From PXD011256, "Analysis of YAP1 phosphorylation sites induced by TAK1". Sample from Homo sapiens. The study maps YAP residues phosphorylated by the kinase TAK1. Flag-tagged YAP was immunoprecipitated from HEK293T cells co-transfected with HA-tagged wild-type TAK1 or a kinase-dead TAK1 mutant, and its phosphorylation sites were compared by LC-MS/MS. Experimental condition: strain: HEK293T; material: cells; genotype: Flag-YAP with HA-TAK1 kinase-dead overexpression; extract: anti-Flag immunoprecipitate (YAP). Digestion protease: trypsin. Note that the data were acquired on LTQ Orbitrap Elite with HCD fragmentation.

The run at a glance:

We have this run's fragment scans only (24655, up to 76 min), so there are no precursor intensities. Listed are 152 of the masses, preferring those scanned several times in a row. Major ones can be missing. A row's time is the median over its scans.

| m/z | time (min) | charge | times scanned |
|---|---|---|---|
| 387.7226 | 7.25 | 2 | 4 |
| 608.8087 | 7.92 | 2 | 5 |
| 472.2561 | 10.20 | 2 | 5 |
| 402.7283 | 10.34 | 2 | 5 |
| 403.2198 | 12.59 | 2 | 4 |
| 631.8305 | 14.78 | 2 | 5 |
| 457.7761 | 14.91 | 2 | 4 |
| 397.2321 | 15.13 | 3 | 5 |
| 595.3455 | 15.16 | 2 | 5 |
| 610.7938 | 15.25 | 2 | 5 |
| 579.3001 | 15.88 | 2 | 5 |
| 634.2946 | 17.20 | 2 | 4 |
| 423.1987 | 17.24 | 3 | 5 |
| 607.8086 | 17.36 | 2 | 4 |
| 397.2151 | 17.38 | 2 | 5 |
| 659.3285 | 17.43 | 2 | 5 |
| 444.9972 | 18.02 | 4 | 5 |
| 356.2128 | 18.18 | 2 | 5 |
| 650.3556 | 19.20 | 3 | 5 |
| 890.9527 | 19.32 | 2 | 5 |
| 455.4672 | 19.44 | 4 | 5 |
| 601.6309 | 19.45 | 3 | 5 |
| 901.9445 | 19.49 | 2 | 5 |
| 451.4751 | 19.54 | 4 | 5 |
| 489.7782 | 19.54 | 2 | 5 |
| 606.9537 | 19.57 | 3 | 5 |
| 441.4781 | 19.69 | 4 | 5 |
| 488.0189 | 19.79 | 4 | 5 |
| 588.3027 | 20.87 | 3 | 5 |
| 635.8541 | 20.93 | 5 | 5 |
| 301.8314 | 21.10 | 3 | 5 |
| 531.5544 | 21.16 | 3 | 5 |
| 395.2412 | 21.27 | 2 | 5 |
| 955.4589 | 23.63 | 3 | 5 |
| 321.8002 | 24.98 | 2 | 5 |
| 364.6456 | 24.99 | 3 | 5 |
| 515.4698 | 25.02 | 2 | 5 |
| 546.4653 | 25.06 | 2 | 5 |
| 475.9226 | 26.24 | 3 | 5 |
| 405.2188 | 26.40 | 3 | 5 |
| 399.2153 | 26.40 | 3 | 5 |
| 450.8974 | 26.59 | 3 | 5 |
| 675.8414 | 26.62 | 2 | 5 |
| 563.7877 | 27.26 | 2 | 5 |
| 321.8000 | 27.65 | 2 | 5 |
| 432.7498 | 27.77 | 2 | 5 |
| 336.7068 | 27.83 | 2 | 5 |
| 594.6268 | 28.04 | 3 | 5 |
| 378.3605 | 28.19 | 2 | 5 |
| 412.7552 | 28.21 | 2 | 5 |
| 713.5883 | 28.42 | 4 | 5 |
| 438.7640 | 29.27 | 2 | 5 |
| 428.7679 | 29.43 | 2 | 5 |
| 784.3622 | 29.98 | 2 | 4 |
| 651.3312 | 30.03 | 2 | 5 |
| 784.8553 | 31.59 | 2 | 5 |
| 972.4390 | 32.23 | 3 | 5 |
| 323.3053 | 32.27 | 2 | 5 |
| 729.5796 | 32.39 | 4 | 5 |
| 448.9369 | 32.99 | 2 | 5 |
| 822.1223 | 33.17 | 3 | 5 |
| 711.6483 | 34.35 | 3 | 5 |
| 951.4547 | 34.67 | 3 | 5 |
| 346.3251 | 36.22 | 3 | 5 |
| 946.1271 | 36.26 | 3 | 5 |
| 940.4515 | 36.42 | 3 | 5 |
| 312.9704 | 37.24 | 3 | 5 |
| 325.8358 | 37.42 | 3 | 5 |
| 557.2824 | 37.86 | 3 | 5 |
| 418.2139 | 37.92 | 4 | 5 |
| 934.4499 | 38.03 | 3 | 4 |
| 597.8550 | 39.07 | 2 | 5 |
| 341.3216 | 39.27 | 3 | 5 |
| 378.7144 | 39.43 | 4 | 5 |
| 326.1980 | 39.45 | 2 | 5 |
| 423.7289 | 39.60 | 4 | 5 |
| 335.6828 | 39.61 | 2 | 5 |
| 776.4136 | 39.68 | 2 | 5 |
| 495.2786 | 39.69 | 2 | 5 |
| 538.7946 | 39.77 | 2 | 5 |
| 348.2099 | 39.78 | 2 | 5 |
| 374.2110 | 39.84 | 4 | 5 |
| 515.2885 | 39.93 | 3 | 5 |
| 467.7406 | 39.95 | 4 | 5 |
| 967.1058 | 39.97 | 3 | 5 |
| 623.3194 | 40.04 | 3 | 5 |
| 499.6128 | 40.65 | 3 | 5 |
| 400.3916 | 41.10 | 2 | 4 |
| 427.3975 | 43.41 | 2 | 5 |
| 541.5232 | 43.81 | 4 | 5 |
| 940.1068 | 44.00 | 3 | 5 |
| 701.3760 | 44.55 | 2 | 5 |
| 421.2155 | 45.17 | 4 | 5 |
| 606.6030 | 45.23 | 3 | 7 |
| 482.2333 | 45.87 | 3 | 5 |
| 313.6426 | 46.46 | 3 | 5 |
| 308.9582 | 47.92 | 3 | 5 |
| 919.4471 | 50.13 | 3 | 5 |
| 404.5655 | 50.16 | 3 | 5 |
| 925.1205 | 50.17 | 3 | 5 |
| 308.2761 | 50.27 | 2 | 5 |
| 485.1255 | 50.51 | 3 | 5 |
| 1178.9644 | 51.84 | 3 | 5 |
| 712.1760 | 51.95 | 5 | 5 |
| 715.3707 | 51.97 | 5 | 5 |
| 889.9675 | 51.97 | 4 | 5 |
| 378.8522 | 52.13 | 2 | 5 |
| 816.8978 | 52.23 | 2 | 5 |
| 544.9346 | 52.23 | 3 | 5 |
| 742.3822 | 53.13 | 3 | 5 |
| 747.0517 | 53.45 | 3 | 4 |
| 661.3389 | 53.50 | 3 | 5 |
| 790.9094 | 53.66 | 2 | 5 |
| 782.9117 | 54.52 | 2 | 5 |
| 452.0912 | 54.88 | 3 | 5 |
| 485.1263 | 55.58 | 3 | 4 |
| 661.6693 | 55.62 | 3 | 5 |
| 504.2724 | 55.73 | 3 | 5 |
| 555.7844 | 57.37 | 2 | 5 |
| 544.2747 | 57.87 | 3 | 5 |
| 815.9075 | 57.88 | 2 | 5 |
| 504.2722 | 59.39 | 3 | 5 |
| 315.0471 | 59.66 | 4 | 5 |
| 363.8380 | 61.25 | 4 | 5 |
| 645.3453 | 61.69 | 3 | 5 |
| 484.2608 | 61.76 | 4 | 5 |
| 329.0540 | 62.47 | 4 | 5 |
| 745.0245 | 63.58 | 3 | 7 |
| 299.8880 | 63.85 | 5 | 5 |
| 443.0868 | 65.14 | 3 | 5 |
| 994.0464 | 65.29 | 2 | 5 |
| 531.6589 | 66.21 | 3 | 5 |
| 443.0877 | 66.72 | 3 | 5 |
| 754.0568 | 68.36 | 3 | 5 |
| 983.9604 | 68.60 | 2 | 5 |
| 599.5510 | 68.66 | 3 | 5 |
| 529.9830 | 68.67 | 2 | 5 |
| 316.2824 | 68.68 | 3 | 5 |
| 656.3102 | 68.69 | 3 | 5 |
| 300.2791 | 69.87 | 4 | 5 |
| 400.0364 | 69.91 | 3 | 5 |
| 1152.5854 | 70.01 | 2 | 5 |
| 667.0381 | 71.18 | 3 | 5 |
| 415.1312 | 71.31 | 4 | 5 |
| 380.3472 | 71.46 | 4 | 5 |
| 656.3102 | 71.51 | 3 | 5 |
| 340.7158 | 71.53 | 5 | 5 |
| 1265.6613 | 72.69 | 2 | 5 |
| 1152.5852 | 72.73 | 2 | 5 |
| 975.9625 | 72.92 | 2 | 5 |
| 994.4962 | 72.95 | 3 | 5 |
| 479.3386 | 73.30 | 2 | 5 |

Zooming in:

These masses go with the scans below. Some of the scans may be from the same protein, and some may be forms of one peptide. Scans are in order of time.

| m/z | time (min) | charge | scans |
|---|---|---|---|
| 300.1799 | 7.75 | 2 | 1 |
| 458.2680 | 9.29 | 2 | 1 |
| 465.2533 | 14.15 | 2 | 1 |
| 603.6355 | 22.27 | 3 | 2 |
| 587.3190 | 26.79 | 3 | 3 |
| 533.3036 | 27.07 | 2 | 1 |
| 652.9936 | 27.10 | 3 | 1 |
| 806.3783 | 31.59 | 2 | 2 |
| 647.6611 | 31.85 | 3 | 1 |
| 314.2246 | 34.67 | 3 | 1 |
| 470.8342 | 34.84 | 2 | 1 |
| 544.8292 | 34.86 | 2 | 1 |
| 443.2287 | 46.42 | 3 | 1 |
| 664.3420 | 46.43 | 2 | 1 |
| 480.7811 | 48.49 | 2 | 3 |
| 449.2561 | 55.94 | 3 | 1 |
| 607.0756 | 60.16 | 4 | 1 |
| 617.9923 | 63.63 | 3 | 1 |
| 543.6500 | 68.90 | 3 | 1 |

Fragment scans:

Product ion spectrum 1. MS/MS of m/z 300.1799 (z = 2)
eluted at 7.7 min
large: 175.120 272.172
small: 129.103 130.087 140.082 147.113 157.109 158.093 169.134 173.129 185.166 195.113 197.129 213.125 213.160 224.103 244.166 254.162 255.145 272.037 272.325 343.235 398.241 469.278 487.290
Best candidate: none found

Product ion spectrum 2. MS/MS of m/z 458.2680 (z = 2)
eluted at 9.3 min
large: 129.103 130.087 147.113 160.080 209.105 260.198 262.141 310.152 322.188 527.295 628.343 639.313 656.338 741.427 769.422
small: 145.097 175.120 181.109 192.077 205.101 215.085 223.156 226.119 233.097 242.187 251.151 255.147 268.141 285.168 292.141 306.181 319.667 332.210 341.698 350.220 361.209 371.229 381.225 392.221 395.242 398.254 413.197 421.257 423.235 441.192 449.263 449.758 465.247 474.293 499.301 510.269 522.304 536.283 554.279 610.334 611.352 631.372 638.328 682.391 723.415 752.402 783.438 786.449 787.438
Best candidate: QRLEELK
Match probability: 0.98
Source protein: Guanine nucleotide-binding protein-like 3 (GNL3, Q9BVP2) (or a close relative)
Explained peaks: y1-H2O (129.103); y1-NH3 (130.087); y1 (147.113); y2-H2O (242.187); b4-H2O++ (255.147); y2 (260.198); b2-NH3 (268.141); b2 (285.168); b5-H2O++ (319.667); y3-H2O (371.229); b3-NH3 (381.225); b3 (398.254); parent-H2O++ (449.263); parent-NH3++ (449.758); a4 (499.301); b4-NH3 (510.269); b4 (527.295); a5 (628.343); y5 (631.372); b5-H2O (638.328); b5-NH3 (639.313); b5 (656.338); a6 (741.427); b6-NH3 (752.402); b6 (769.422)

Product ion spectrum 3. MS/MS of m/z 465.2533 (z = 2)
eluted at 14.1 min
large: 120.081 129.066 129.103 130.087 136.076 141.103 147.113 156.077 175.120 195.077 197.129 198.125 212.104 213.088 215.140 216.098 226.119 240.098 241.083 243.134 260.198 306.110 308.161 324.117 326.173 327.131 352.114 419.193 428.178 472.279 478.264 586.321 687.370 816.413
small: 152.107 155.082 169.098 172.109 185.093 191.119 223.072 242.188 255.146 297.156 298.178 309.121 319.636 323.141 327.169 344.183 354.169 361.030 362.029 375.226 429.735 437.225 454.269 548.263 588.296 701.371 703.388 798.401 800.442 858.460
Best candidate: LETNPDIK
Match probability: 0.99
Source protein: Guanine nucleotide-binding protein-like 3 (GNL3, Q9BVP2)
Explained peaks: y1-H2O (129.103); y1-NH3 (130.087); y1 (147.113); a2 (215.140); y2-H2O (242.188); b2 (243.134); y2 (260.198); b3-H2O (326.173); internal NPD (327.131); b3 (344.183); y3 (375.226); internal TNPD (428.178); y4-H2O (454.269); y4 (472.279); y5 (586.321); y6 (687.370); y7-H2O (798.401); y7 (816.413)

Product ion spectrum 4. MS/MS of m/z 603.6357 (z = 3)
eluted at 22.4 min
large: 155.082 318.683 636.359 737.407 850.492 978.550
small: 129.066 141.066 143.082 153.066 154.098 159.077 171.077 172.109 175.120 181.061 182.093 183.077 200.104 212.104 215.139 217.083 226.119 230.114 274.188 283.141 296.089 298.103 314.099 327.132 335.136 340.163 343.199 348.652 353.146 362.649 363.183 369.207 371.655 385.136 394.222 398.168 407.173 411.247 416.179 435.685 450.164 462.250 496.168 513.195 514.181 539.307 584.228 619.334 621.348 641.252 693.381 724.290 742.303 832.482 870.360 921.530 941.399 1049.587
Best candidate: unassigned

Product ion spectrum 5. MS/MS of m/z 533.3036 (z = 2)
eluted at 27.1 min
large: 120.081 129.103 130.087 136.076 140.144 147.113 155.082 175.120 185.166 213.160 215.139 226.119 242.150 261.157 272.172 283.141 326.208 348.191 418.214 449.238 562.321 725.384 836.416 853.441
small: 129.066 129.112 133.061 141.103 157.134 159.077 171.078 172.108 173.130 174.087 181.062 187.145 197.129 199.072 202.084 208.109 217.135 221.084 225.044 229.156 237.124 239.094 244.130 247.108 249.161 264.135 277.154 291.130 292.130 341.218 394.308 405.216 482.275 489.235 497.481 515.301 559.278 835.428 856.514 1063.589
Best candidate: VIQYLTSNK
Match probability: 0.99
Source protein: Nuclear valosin-containing protein-like (NVL, O15381)
Explained peaks: y1-H2O (129.103); y1-NH3 (130.087); imm Y (136.076); y1 (147.113); internal SN-CO (174.087); a2 (185.166); internal LT-CO (187.145); internal LT-H2O (197.129); internal SN (202.084); b2 (213.160); internal LT (215.139); internal IQ (242.150); y2-NH3 (244.130); internal YL-CO (249.161); y2 (261.157); internal QY-CO (264.135); internal YL (277.154); internal QY (292.130); b3 (341.218); y3 (348.191); internal IQY (405.216); y7-H2O++ (418.214); y4 (449.238); y5 (562.321); y6 (725.384); y7-H2O (835.428); y7-NH3 (836.416); y7 (853.441)

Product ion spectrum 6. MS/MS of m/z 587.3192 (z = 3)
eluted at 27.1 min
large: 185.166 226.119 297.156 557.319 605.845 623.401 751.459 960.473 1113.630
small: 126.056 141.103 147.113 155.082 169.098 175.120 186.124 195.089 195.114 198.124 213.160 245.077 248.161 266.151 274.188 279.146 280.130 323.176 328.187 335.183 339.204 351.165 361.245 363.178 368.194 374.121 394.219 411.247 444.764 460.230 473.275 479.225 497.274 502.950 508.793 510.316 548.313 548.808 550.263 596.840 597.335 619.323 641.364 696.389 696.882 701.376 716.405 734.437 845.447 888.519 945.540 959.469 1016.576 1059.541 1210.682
Best candidate: no peptide assigned

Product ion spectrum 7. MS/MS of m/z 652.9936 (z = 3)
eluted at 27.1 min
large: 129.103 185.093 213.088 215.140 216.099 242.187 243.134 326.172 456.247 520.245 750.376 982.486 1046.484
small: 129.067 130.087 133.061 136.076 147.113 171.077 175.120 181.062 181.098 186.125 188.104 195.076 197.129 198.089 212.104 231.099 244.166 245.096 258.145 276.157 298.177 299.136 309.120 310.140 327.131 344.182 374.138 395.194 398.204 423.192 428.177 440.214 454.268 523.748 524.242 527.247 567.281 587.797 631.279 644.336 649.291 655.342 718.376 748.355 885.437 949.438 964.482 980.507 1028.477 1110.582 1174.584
Compared with scan 3, the neutral mass is about 1027.47 Da heavier. Shared peaks include scan 3's b2, b3 and y1.
Best candidate: LETNPDIKPSNVEPM[+15.9949]EK
Match probability: 0.99
Source protein: Guanine nucleotide-binding protein-like 3 (GNL3, Q9BVP2)
Explained peaks: y1-H2O (129.103); y1-NH3 (130.087); y1 (147.113); internal PS (185.093); internal TN-CO (188.104); internal TN-H2O (198.089); internal NP (212.104); internal PD (213.088); a2 (215.140); internal TN (216.099); internal ET (231.099); internal IK (242.187); b2 (243.134); internal PM[+15.9949] (245.096); y2-H2O (258.145); y2 (276.157); internal PSN (299.136); b3-H2O (326.172); internal NPD (327.131); b3 (344.182); internal EPM[+15.9949] (374.138); internal PSNV (398.204); y3 (423.192); internal TNPD (428.177); b4-H2O (440.214); internal PDIK (454.268); b8++ (456.247); y4 (520.245); y9++ (523.748); internal PSNVE (527.247); y10++ (587.797); y5-H2O (631.279); y11++ (644.336); y5 (649.291); y13-CH4SO++ (718.376); y6 (748.355); y13++ (750.376); y8-CH4SO (885.437); y8 (949.438); y9-CH4SO (982.486); y9-H2O (1028.477); y9 (1046.484); y10-CH4SO (1110.582); y10 (1174.584)

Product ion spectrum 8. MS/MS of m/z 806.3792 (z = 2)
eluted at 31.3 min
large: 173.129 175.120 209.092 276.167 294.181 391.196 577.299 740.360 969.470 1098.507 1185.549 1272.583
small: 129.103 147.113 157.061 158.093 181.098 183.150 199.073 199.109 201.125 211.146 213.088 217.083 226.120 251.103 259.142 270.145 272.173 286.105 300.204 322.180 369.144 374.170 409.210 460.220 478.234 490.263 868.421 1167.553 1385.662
Best candidate: EPLSSETQYSVDTR
Match probability: 0.99
Source protein: Phosphatidylinositol 4-phosphate 5-kinase type-1 alpha (PIP5K1A, Q99755) (or a close relative)
Explained peaks: y1-NH3 (158.093); internal LS-CO (173.129); y1 (175.120); internal PL-CO (183.150); internal SE-H2O (199.073); a2 (199.109); internal LS (201.125); b2-H2O (209.092); internal PL (211.146); internal SE (217.083); internal YS (251.103); y2-NH3 (259.142); y2 (276.167); b3-H2O (322.180); y3-NH3 (374.170); y3 (391.196); b4-H2O (409.210); internal QYSV (478.234); y4 (490.263); y5 (577.299); y6 (740.360); y7 (868.421); y8 (969.470); y9 (1098.507); y10 (1185.549); y11 (1272.583); y12 (1385.662)

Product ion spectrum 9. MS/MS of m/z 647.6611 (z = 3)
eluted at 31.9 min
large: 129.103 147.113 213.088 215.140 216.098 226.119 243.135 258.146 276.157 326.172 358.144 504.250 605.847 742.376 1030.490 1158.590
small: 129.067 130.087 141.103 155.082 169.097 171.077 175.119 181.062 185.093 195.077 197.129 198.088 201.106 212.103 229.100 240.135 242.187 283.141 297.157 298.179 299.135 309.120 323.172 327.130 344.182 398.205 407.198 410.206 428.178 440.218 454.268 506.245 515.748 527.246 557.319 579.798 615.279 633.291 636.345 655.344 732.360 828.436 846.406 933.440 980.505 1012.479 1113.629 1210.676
Compared with scan 7, this peptide measures about 16.00 Da lighter. Shared peaks include that scan's b2, b3, y1 and y2. Moved by the same mass: scan 7's y3 to 407.198, y4 to 504.250, y5 to 633.291, y6 to 732.360, y8 to 933.440.
Best candidate: LETNPDIKPSNVEPMEK
Match probability: 0.99
Source protein: Guanine nucleotide-binding protein-like 3 (GNL3, Q9BVP2)
Explained peaks: y1-H2O (129.103); y1-NH3 (130.087); y1 (147.113); internal PS (185.093); internal TN-H2O (198.088); internal PM-CO (201.106); internal NP (212.103); internal PD (213.088); a2 (215.140); internal TN (216.098); internal PM (229.100); internal IK (242.187); b2 (243.135); y2-H2O (258.146); y2 (276.157); internal PSN (299.135); b3-H2O (326.172); internal NPD (327.130); b3 (344.182); internal EPM (358.144); internal PSNV (398.205); y3 (407.198); internal TNPD (428.178); b4-H2O (440.218); internal PDIK (454.268); y4 (504.250); y9++ (515.748); internal PSNVE (527.246); y10++ (579.798); y5-H2O (615.279); y5 (633.291); y11++ (636.345); y6 (732.360); y13++ (742.376); y7 (846.406); y8 (933.440); y9-H2O (1012.479); y9 (1030.490); y10 (1158.590)

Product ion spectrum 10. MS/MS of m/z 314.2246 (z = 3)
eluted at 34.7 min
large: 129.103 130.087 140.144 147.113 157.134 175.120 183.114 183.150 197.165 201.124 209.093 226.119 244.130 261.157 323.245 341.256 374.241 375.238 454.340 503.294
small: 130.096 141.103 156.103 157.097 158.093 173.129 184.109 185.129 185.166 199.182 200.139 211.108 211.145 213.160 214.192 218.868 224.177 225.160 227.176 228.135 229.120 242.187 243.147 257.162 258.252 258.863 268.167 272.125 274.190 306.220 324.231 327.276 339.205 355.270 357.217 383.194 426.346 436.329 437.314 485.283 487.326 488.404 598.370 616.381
Best candidate: KLVLILNK
Match probability: 0.99
Source protein: Guanine nucleotide-binding protein-like 3 (GNL3, Q9BVP2)
Explained peaks: y1-H2O (129.103); y1-NH3 (130.087); y1 (147.113); a2 (214.192); b2-H2O (224.177); b2-NH3 (225.160); b2 (242.187); y2-H2O (243.147); y2-NH3 (244.130); y2 (261.157); b3-H2O (323.245); b3-NH3 (324.231); b3 (341.256); y3-NH3 (357.217); y3 (374.241); a4 (426.346); b4-H2O (436.329); b4-NH3 (437.314); b4 (454.340); y4 (487.326)

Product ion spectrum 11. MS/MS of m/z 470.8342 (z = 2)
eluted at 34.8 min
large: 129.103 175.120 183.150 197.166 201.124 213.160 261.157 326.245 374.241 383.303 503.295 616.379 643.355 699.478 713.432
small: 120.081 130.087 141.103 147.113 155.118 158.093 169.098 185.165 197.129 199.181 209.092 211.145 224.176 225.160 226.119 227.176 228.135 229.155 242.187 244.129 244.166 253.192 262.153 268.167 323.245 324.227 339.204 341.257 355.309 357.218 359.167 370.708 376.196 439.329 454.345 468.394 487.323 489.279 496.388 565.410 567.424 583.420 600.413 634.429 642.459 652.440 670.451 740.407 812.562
The same neutral mass as scan 10, at another charge and at about the same time. The peaks in common include scan 10's b2, b3, b4, y1, y2, y3 and y4.
Best candidate: KLVLILNK
Match probability: 0.99
Source protein: Guanine nucleotide-binding protein-like 3 (GNL3, Q9BVP2)
Explained peaks: y1-H2O (129.103); y1-NH3 (130.087); y1 (147.113); b2-H2O (224.176); b2-NH3 (225.160); b2 (242.187); y2-NH3 (244.129); y4++ (244.166); y2 (261.157); b3-H2O (323.245); b3-NH3 (324.227); internal LVL (326.245); b3 (341.257); y3-NH3 (357.218); y3 (374.241); internal LVLI (439.329); b4 (454.345); y4 (487.323); b5 (567.424); y5 (600.413); y6 (699.478); y7 (812.562)

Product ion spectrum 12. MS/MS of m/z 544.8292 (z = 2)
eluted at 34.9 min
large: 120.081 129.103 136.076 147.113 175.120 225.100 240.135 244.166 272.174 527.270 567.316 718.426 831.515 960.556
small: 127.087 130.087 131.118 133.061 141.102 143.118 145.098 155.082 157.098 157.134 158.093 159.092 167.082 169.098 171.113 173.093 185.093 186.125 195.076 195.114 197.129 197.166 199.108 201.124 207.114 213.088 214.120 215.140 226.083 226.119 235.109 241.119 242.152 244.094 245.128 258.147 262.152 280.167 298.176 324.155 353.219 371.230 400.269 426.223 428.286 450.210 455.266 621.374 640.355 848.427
Best candidate: KELPTVVFR
Match probability: 0.99
Source protein: Guanine nucleotide-binding protein-like 3 (GNL3, Q9BVP2)
Explained peaks: imm F (120.081); y1-NH3 (158.093); y1 (175.120); b2-H2O (240.135); b2-NH3 (241.119); b2 (258.147); internal PTV-H2O (280.167); internal PTV (298.176); b3-H2O (353.219); b3 (371.230); y5 (621.374); y6 (718.426); y7 (831.515); y8 (960.556)

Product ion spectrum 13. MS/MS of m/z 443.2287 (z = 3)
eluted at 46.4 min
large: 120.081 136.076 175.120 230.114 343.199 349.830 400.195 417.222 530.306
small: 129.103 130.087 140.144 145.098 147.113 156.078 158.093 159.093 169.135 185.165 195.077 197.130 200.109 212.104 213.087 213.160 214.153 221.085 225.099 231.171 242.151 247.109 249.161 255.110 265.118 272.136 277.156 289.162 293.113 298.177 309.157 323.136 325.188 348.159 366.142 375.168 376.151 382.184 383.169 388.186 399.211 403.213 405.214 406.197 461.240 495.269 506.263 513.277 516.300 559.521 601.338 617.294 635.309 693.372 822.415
Best candidate: TQLYEYLQNR
Match probability: 0.99
Source protein: Nucleolar protein 58 (NOP58, Q9Y2X3)
Explained peaks: imm Y (136.076); y1-NH3 (158.093); y1 (175.120); b2-H2O (212.104); b2-NH3 (213.087); internal QL-CO (214.153); b2 (230.114); internal QL (242.151); internal LY-CO (249.161); internal YE-CO (265.118); y2-NH3 (272.136); internal LY (277.156); y2 (289.162); internal YE (293.113); b3-H2O (325.188); b3 (343.199); internal LYE-H2O (388.186); y3-H2O (399.211); y3-NH3 (400.195); internal QLY (405.214); internal LYE (406.197); y3 (417.222); b4 (506.263); y4-NH3 (513.277); y4 (530.306); b5-H2O (617.294); b5 (635.309); y5 (693.372); y6 (822.415)

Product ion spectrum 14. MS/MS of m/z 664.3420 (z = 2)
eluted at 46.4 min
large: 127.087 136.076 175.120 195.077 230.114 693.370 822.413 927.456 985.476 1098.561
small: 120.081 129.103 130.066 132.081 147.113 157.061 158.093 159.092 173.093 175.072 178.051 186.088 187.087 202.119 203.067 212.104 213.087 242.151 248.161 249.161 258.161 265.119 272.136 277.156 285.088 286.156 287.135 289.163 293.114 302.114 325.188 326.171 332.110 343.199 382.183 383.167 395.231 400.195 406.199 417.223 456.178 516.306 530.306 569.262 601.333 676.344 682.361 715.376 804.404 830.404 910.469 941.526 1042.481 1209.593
The same neutral mass as scan 13, in a different charge state and at about the same time. Shared peaks include that scan's b2, b3, y1, y2, y3, y4, y5 and y6.
Best candidate: TQLYEYLQNR
Match probability: 0.90
Source protein: Nucleolar protein 58 (NOP58, Q9Y2X3)
Explained peaks: imm Y (136.076); y1-NH3 (158.093); y1 (175.120); a2 (202.119); b2-H2O (212.104); b2-NH3 (213.087); b2 (230.114); internal QL (242.151); internal LY-CO (249.161); internal YE-CO (265.119); y2-NH3 (272.136); internal LY (277.156); y2 (289.163); internal YE (293.114); b3-H2O (325.188); b3-NH3 (326.171); b3 (343.199); y3-NH3 (400.195); internal LYE (406.199); y3 (417.223); internal YEY (456.178); y4 (530.306); internal LYEY (569.262); y5-NH3 (676.344); y5 (693.370); y6-H2O (804.404); y6 (822.413); y7 (985.476); y8 (1098.561); y9-NH3 (1209.593)

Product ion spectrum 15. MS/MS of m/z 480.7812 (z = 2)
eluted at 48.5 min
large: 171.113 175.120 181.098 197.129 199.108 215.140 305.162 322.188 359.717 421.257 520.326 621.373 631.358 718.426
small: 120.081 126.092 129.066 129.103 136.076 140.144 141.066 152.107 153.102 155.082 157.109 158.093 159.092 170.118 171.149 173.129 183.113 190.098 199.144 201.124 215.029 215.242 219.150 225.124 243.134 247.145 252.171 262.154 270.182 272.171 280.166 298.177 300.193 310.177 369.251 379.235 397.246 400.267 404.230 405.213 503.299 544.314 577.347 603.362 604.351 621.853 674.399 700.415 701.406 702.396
Against scan 12, this peptide measures about 128.10 Da lighter. Recurring here: that scan's y1, y5 and y6. Shifted by that mass: scan 12's b3 to 243.134 (b2 here).
Best candidate: ELPTVVFR
Match probability: 0.99
Source protein: Guanine nucleotide-binding protein-like 3 (GNL3, Q9BVP2)
Explained peaks: imm F (120.081); y1-H2O (157.109); y1-NH3 (158.093); internal PT-CO (171.113); internal VV-CO (171.149); internal TV-CO (173.129); y1 (175.120); internal PT-H2O (181.098); internal TV-H2O (183.113); internal PT (199.108); internal VV (199.144); internal TV (201.124); a2 (215.140); internal VF-CO (219.150); b2-H2O (225.124); b2 (243.134); internal VF (247.145); internal PTV-H2O (280.166); internal PTV (298.177); internal TVV (300.193); y2-NH3 (305.162); y2 (322.188); y6++ (359.717); internal PTVV (397.246); y3-NH3 (404.230); y3 (421.257); y4-NH3 (503.299); y4 (520.326); internal PTVVF (544.314); y5-H2O (603.362); y5-NH3 (604.351); y5 (621.373); y6-H2O (700.415); y6-NH3 (701.406); y6 (718.426)

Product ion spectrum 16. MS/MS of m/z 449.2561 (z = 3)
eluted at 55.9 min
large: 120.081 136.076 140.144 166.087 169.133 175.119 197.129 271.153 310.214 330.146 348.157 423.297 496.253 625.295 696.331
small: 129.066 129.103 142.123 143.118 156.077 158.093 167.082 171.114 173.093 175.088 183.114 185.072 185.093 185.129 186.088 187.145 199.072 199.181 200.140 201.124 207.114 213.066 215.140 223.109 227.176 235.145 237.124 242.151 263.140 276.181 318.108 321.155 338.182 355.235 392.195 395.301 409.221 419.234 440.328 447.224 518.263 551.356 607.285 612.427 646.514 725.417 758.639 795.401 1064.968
Best candidate: PVLLQVAESAYR
Match probability: 0.99
Source protein: Electrogenic aspartate/glutamate antiporter SLC25A13, mitochondrial (SLC25A13, Q9UJS0)
Explained peaks: imm Y (136.076); y1-NH3 (158.093); a2 (169.133); y1 (175.119); b2 (197.129); b3 (310.214); y2-NH3 (321.155); y2 (338.182); internal LLQ (355.235); y3-NH3 (392.195); a4 (395.301); y3 (409.221); b4 (423.297); y4 (496.253); b5 (551.356); y5-H2O (607.285); y5 (625.295); y6 (696.331); y7 (795.401)

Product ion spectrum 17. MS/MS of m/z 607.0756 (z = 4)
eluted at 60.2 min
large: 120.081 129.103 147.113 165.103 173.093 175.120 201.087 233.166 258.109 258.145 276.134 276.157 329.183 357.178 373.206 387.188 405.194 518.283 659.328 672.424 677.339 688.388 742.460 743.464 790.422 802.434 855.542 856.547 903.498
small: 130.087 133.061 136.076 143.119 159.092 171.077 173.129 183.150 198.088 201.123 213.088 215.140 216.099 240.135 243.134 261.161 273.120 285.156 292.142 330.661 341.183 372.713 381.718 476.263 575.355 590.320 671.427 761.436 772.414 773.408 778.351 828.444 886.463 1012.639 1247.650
Best candidate: GPHLANSILFQSSGLTNGIIEEK
Match probability: 0.99
Source protein: Guanine nucleotide-binding protein-like 3 (GNL3, Q9BVP2)
Explained peaks: imm F (120.081); y1-H2O (129.103); y1-NH3 (130.087); y1 (147.113); internal SI-CO (173.129); internal QS-H2O (198.088); internal SI (201.123); internal LT (215.140); internal QS (216.099); internal LF-CO (233.166); internal IE (243.134); y2-H2O (258.145); internal LF (261.161); internal ANS (273.120); internal FQ (276.134); y2 (276.157); internal NGI (285.156); b3 (292.142); internal LTN (329.183); b7-NH3++ (330.661); y3-H2O (387.188); b5 (476.263); y4 (518.283); b7-H2O (659.328); b7 (677.339); y6 (688.388); b8-H2O (772.414); b8 (790.422); y7 (802.434); y12 (1247.650)

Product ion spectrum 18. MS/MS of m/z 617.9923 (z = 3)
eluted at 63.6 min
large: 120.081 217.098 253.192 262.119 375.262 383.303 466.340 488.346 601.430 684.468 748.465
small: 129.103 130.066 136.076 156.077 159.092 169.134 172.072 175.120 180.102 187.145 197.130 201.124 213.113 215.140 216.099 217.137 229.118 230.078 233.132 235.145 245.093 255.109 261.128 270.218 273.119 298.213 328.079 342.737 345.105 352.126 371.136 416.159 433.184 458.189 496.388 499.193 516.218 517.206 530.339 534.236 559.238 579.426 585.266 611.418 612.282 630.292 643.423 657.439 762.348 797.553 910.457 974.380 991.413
Best candidate: none found

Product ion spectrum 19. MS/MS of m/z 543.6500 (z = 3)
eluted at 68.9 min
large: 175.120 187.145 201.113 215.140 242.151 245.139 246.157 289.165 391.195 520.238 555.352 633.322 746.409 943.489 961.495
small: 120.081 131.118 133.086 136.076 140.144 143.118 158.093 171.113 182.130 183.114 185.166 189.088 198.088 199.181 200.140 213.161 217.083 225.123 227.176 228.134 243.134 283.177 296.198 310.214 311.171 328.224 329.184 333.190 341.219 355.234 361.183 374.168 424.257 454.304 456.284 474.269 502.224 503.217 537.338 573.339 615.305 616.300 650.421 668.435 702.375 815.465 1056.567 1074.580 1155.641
Best candidate: TLLQVLGGTILESER
Match probability: 0.99
Source protein: Nucleolar protein 9 (NOP9, Q86U38)
Explained peaks: internal LG-CO (143.118); y1-NH3 (158.093); internal LG (171.113); y1 (175.120); a2 (187.145); internal ES-CO (189.088); internal LL-CO (199.181); internal QV-CO (200.140); b2 (215.140); internal ES (217.083); internal LE-H2O (225.123); internal LL (227.176); internal QV (228.134); internal LQ (242.151); internal LE (243.134); b3-H2O (310.214); b3 (328.224); internal LGGT (329.184); internal LQV (341.219); internal LLQ (355.234); y3-NH3 (374.168); y3 (391.195); internal LLQV (454.304); b4 (456.284); y4-H2O (502.224); y4 (520.238); b5-H2O (537.338); b5 (555.352); y5-NH3 (616.300); y5 (633.322); b6-H2O (650.421); b6 (668.435); y6 (746.409); y9-H2O (943.489); y9 (961.495); y10-H2O (1056.567); y10 (1074.580); y11-H2O (1155.641)
Looks chimeric with: VIEASDVVLEVLDAR (3+), giving b2 (213.161); y2 (246.157); y3 (361.183); y4 (474.269); y5 (573.339); b6 (615.305); y6 (702.375); y7 (815.465)

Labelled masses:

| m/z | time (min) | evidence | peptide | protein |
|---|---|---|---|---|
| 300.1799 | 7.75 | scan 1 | unassigned | - |
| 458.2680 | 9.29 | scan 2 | QRLEELK | GNL3 (or a close relative) |
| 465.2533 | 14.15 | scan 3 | LETNPDIK | GNL3 |
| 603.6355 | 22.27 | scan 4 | unassigned | - |
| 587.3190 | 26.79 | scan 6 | unassigned | - |
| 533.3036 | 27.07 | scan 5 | VIQYLTSNK | NVL |
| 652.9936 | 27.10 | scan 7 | LETNPDIKPSNVEPM[+15.9949]EK | GNL3 |
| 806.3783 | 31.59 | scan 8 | EPLSSETQYSVDTR | PIP5K1A (or a close relative) |
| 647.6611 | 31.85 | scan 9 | LETNPDIKPSNVEPMEK | GNL3 |
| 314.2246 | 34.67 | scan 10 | KLVLILNK | GNL3 |
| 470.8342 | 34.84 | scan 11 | KLVLILNK | GNL3 |
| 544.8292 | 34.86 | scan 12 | KELPTVVFR | GNL3 |
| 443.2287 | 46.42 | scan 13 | TQLYEYLQNR | NOP58 |
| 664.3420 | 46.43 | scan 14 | TQLYEYLQNR | NOP58 |
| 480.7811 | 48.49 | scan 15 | ELPTVVFR | GNL3 |
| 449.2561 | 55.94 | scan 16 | PVLLQVAESAYR | SLC25A13 |
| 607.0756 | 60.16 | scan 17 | GPHLANSILFQSSGLTNGIIEEK | GNL3 |
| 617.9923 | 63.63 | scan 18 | unassigned | - |
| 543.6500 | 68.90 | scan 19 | TLLQVLGGTILESER | NOP9 |

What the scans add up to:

- Scans 2, 3, 7, 9, 10, 11, 12, 15 and 17: 7 peptides of Guanine nucleotide-binding protein-like 3 (GNL3, Q9BVP2). These scans cover residues 69-75, 92-108, 172-179, 197-205 and 445-467 of its 549 residues. 1 of the peptides could also come from a close relative.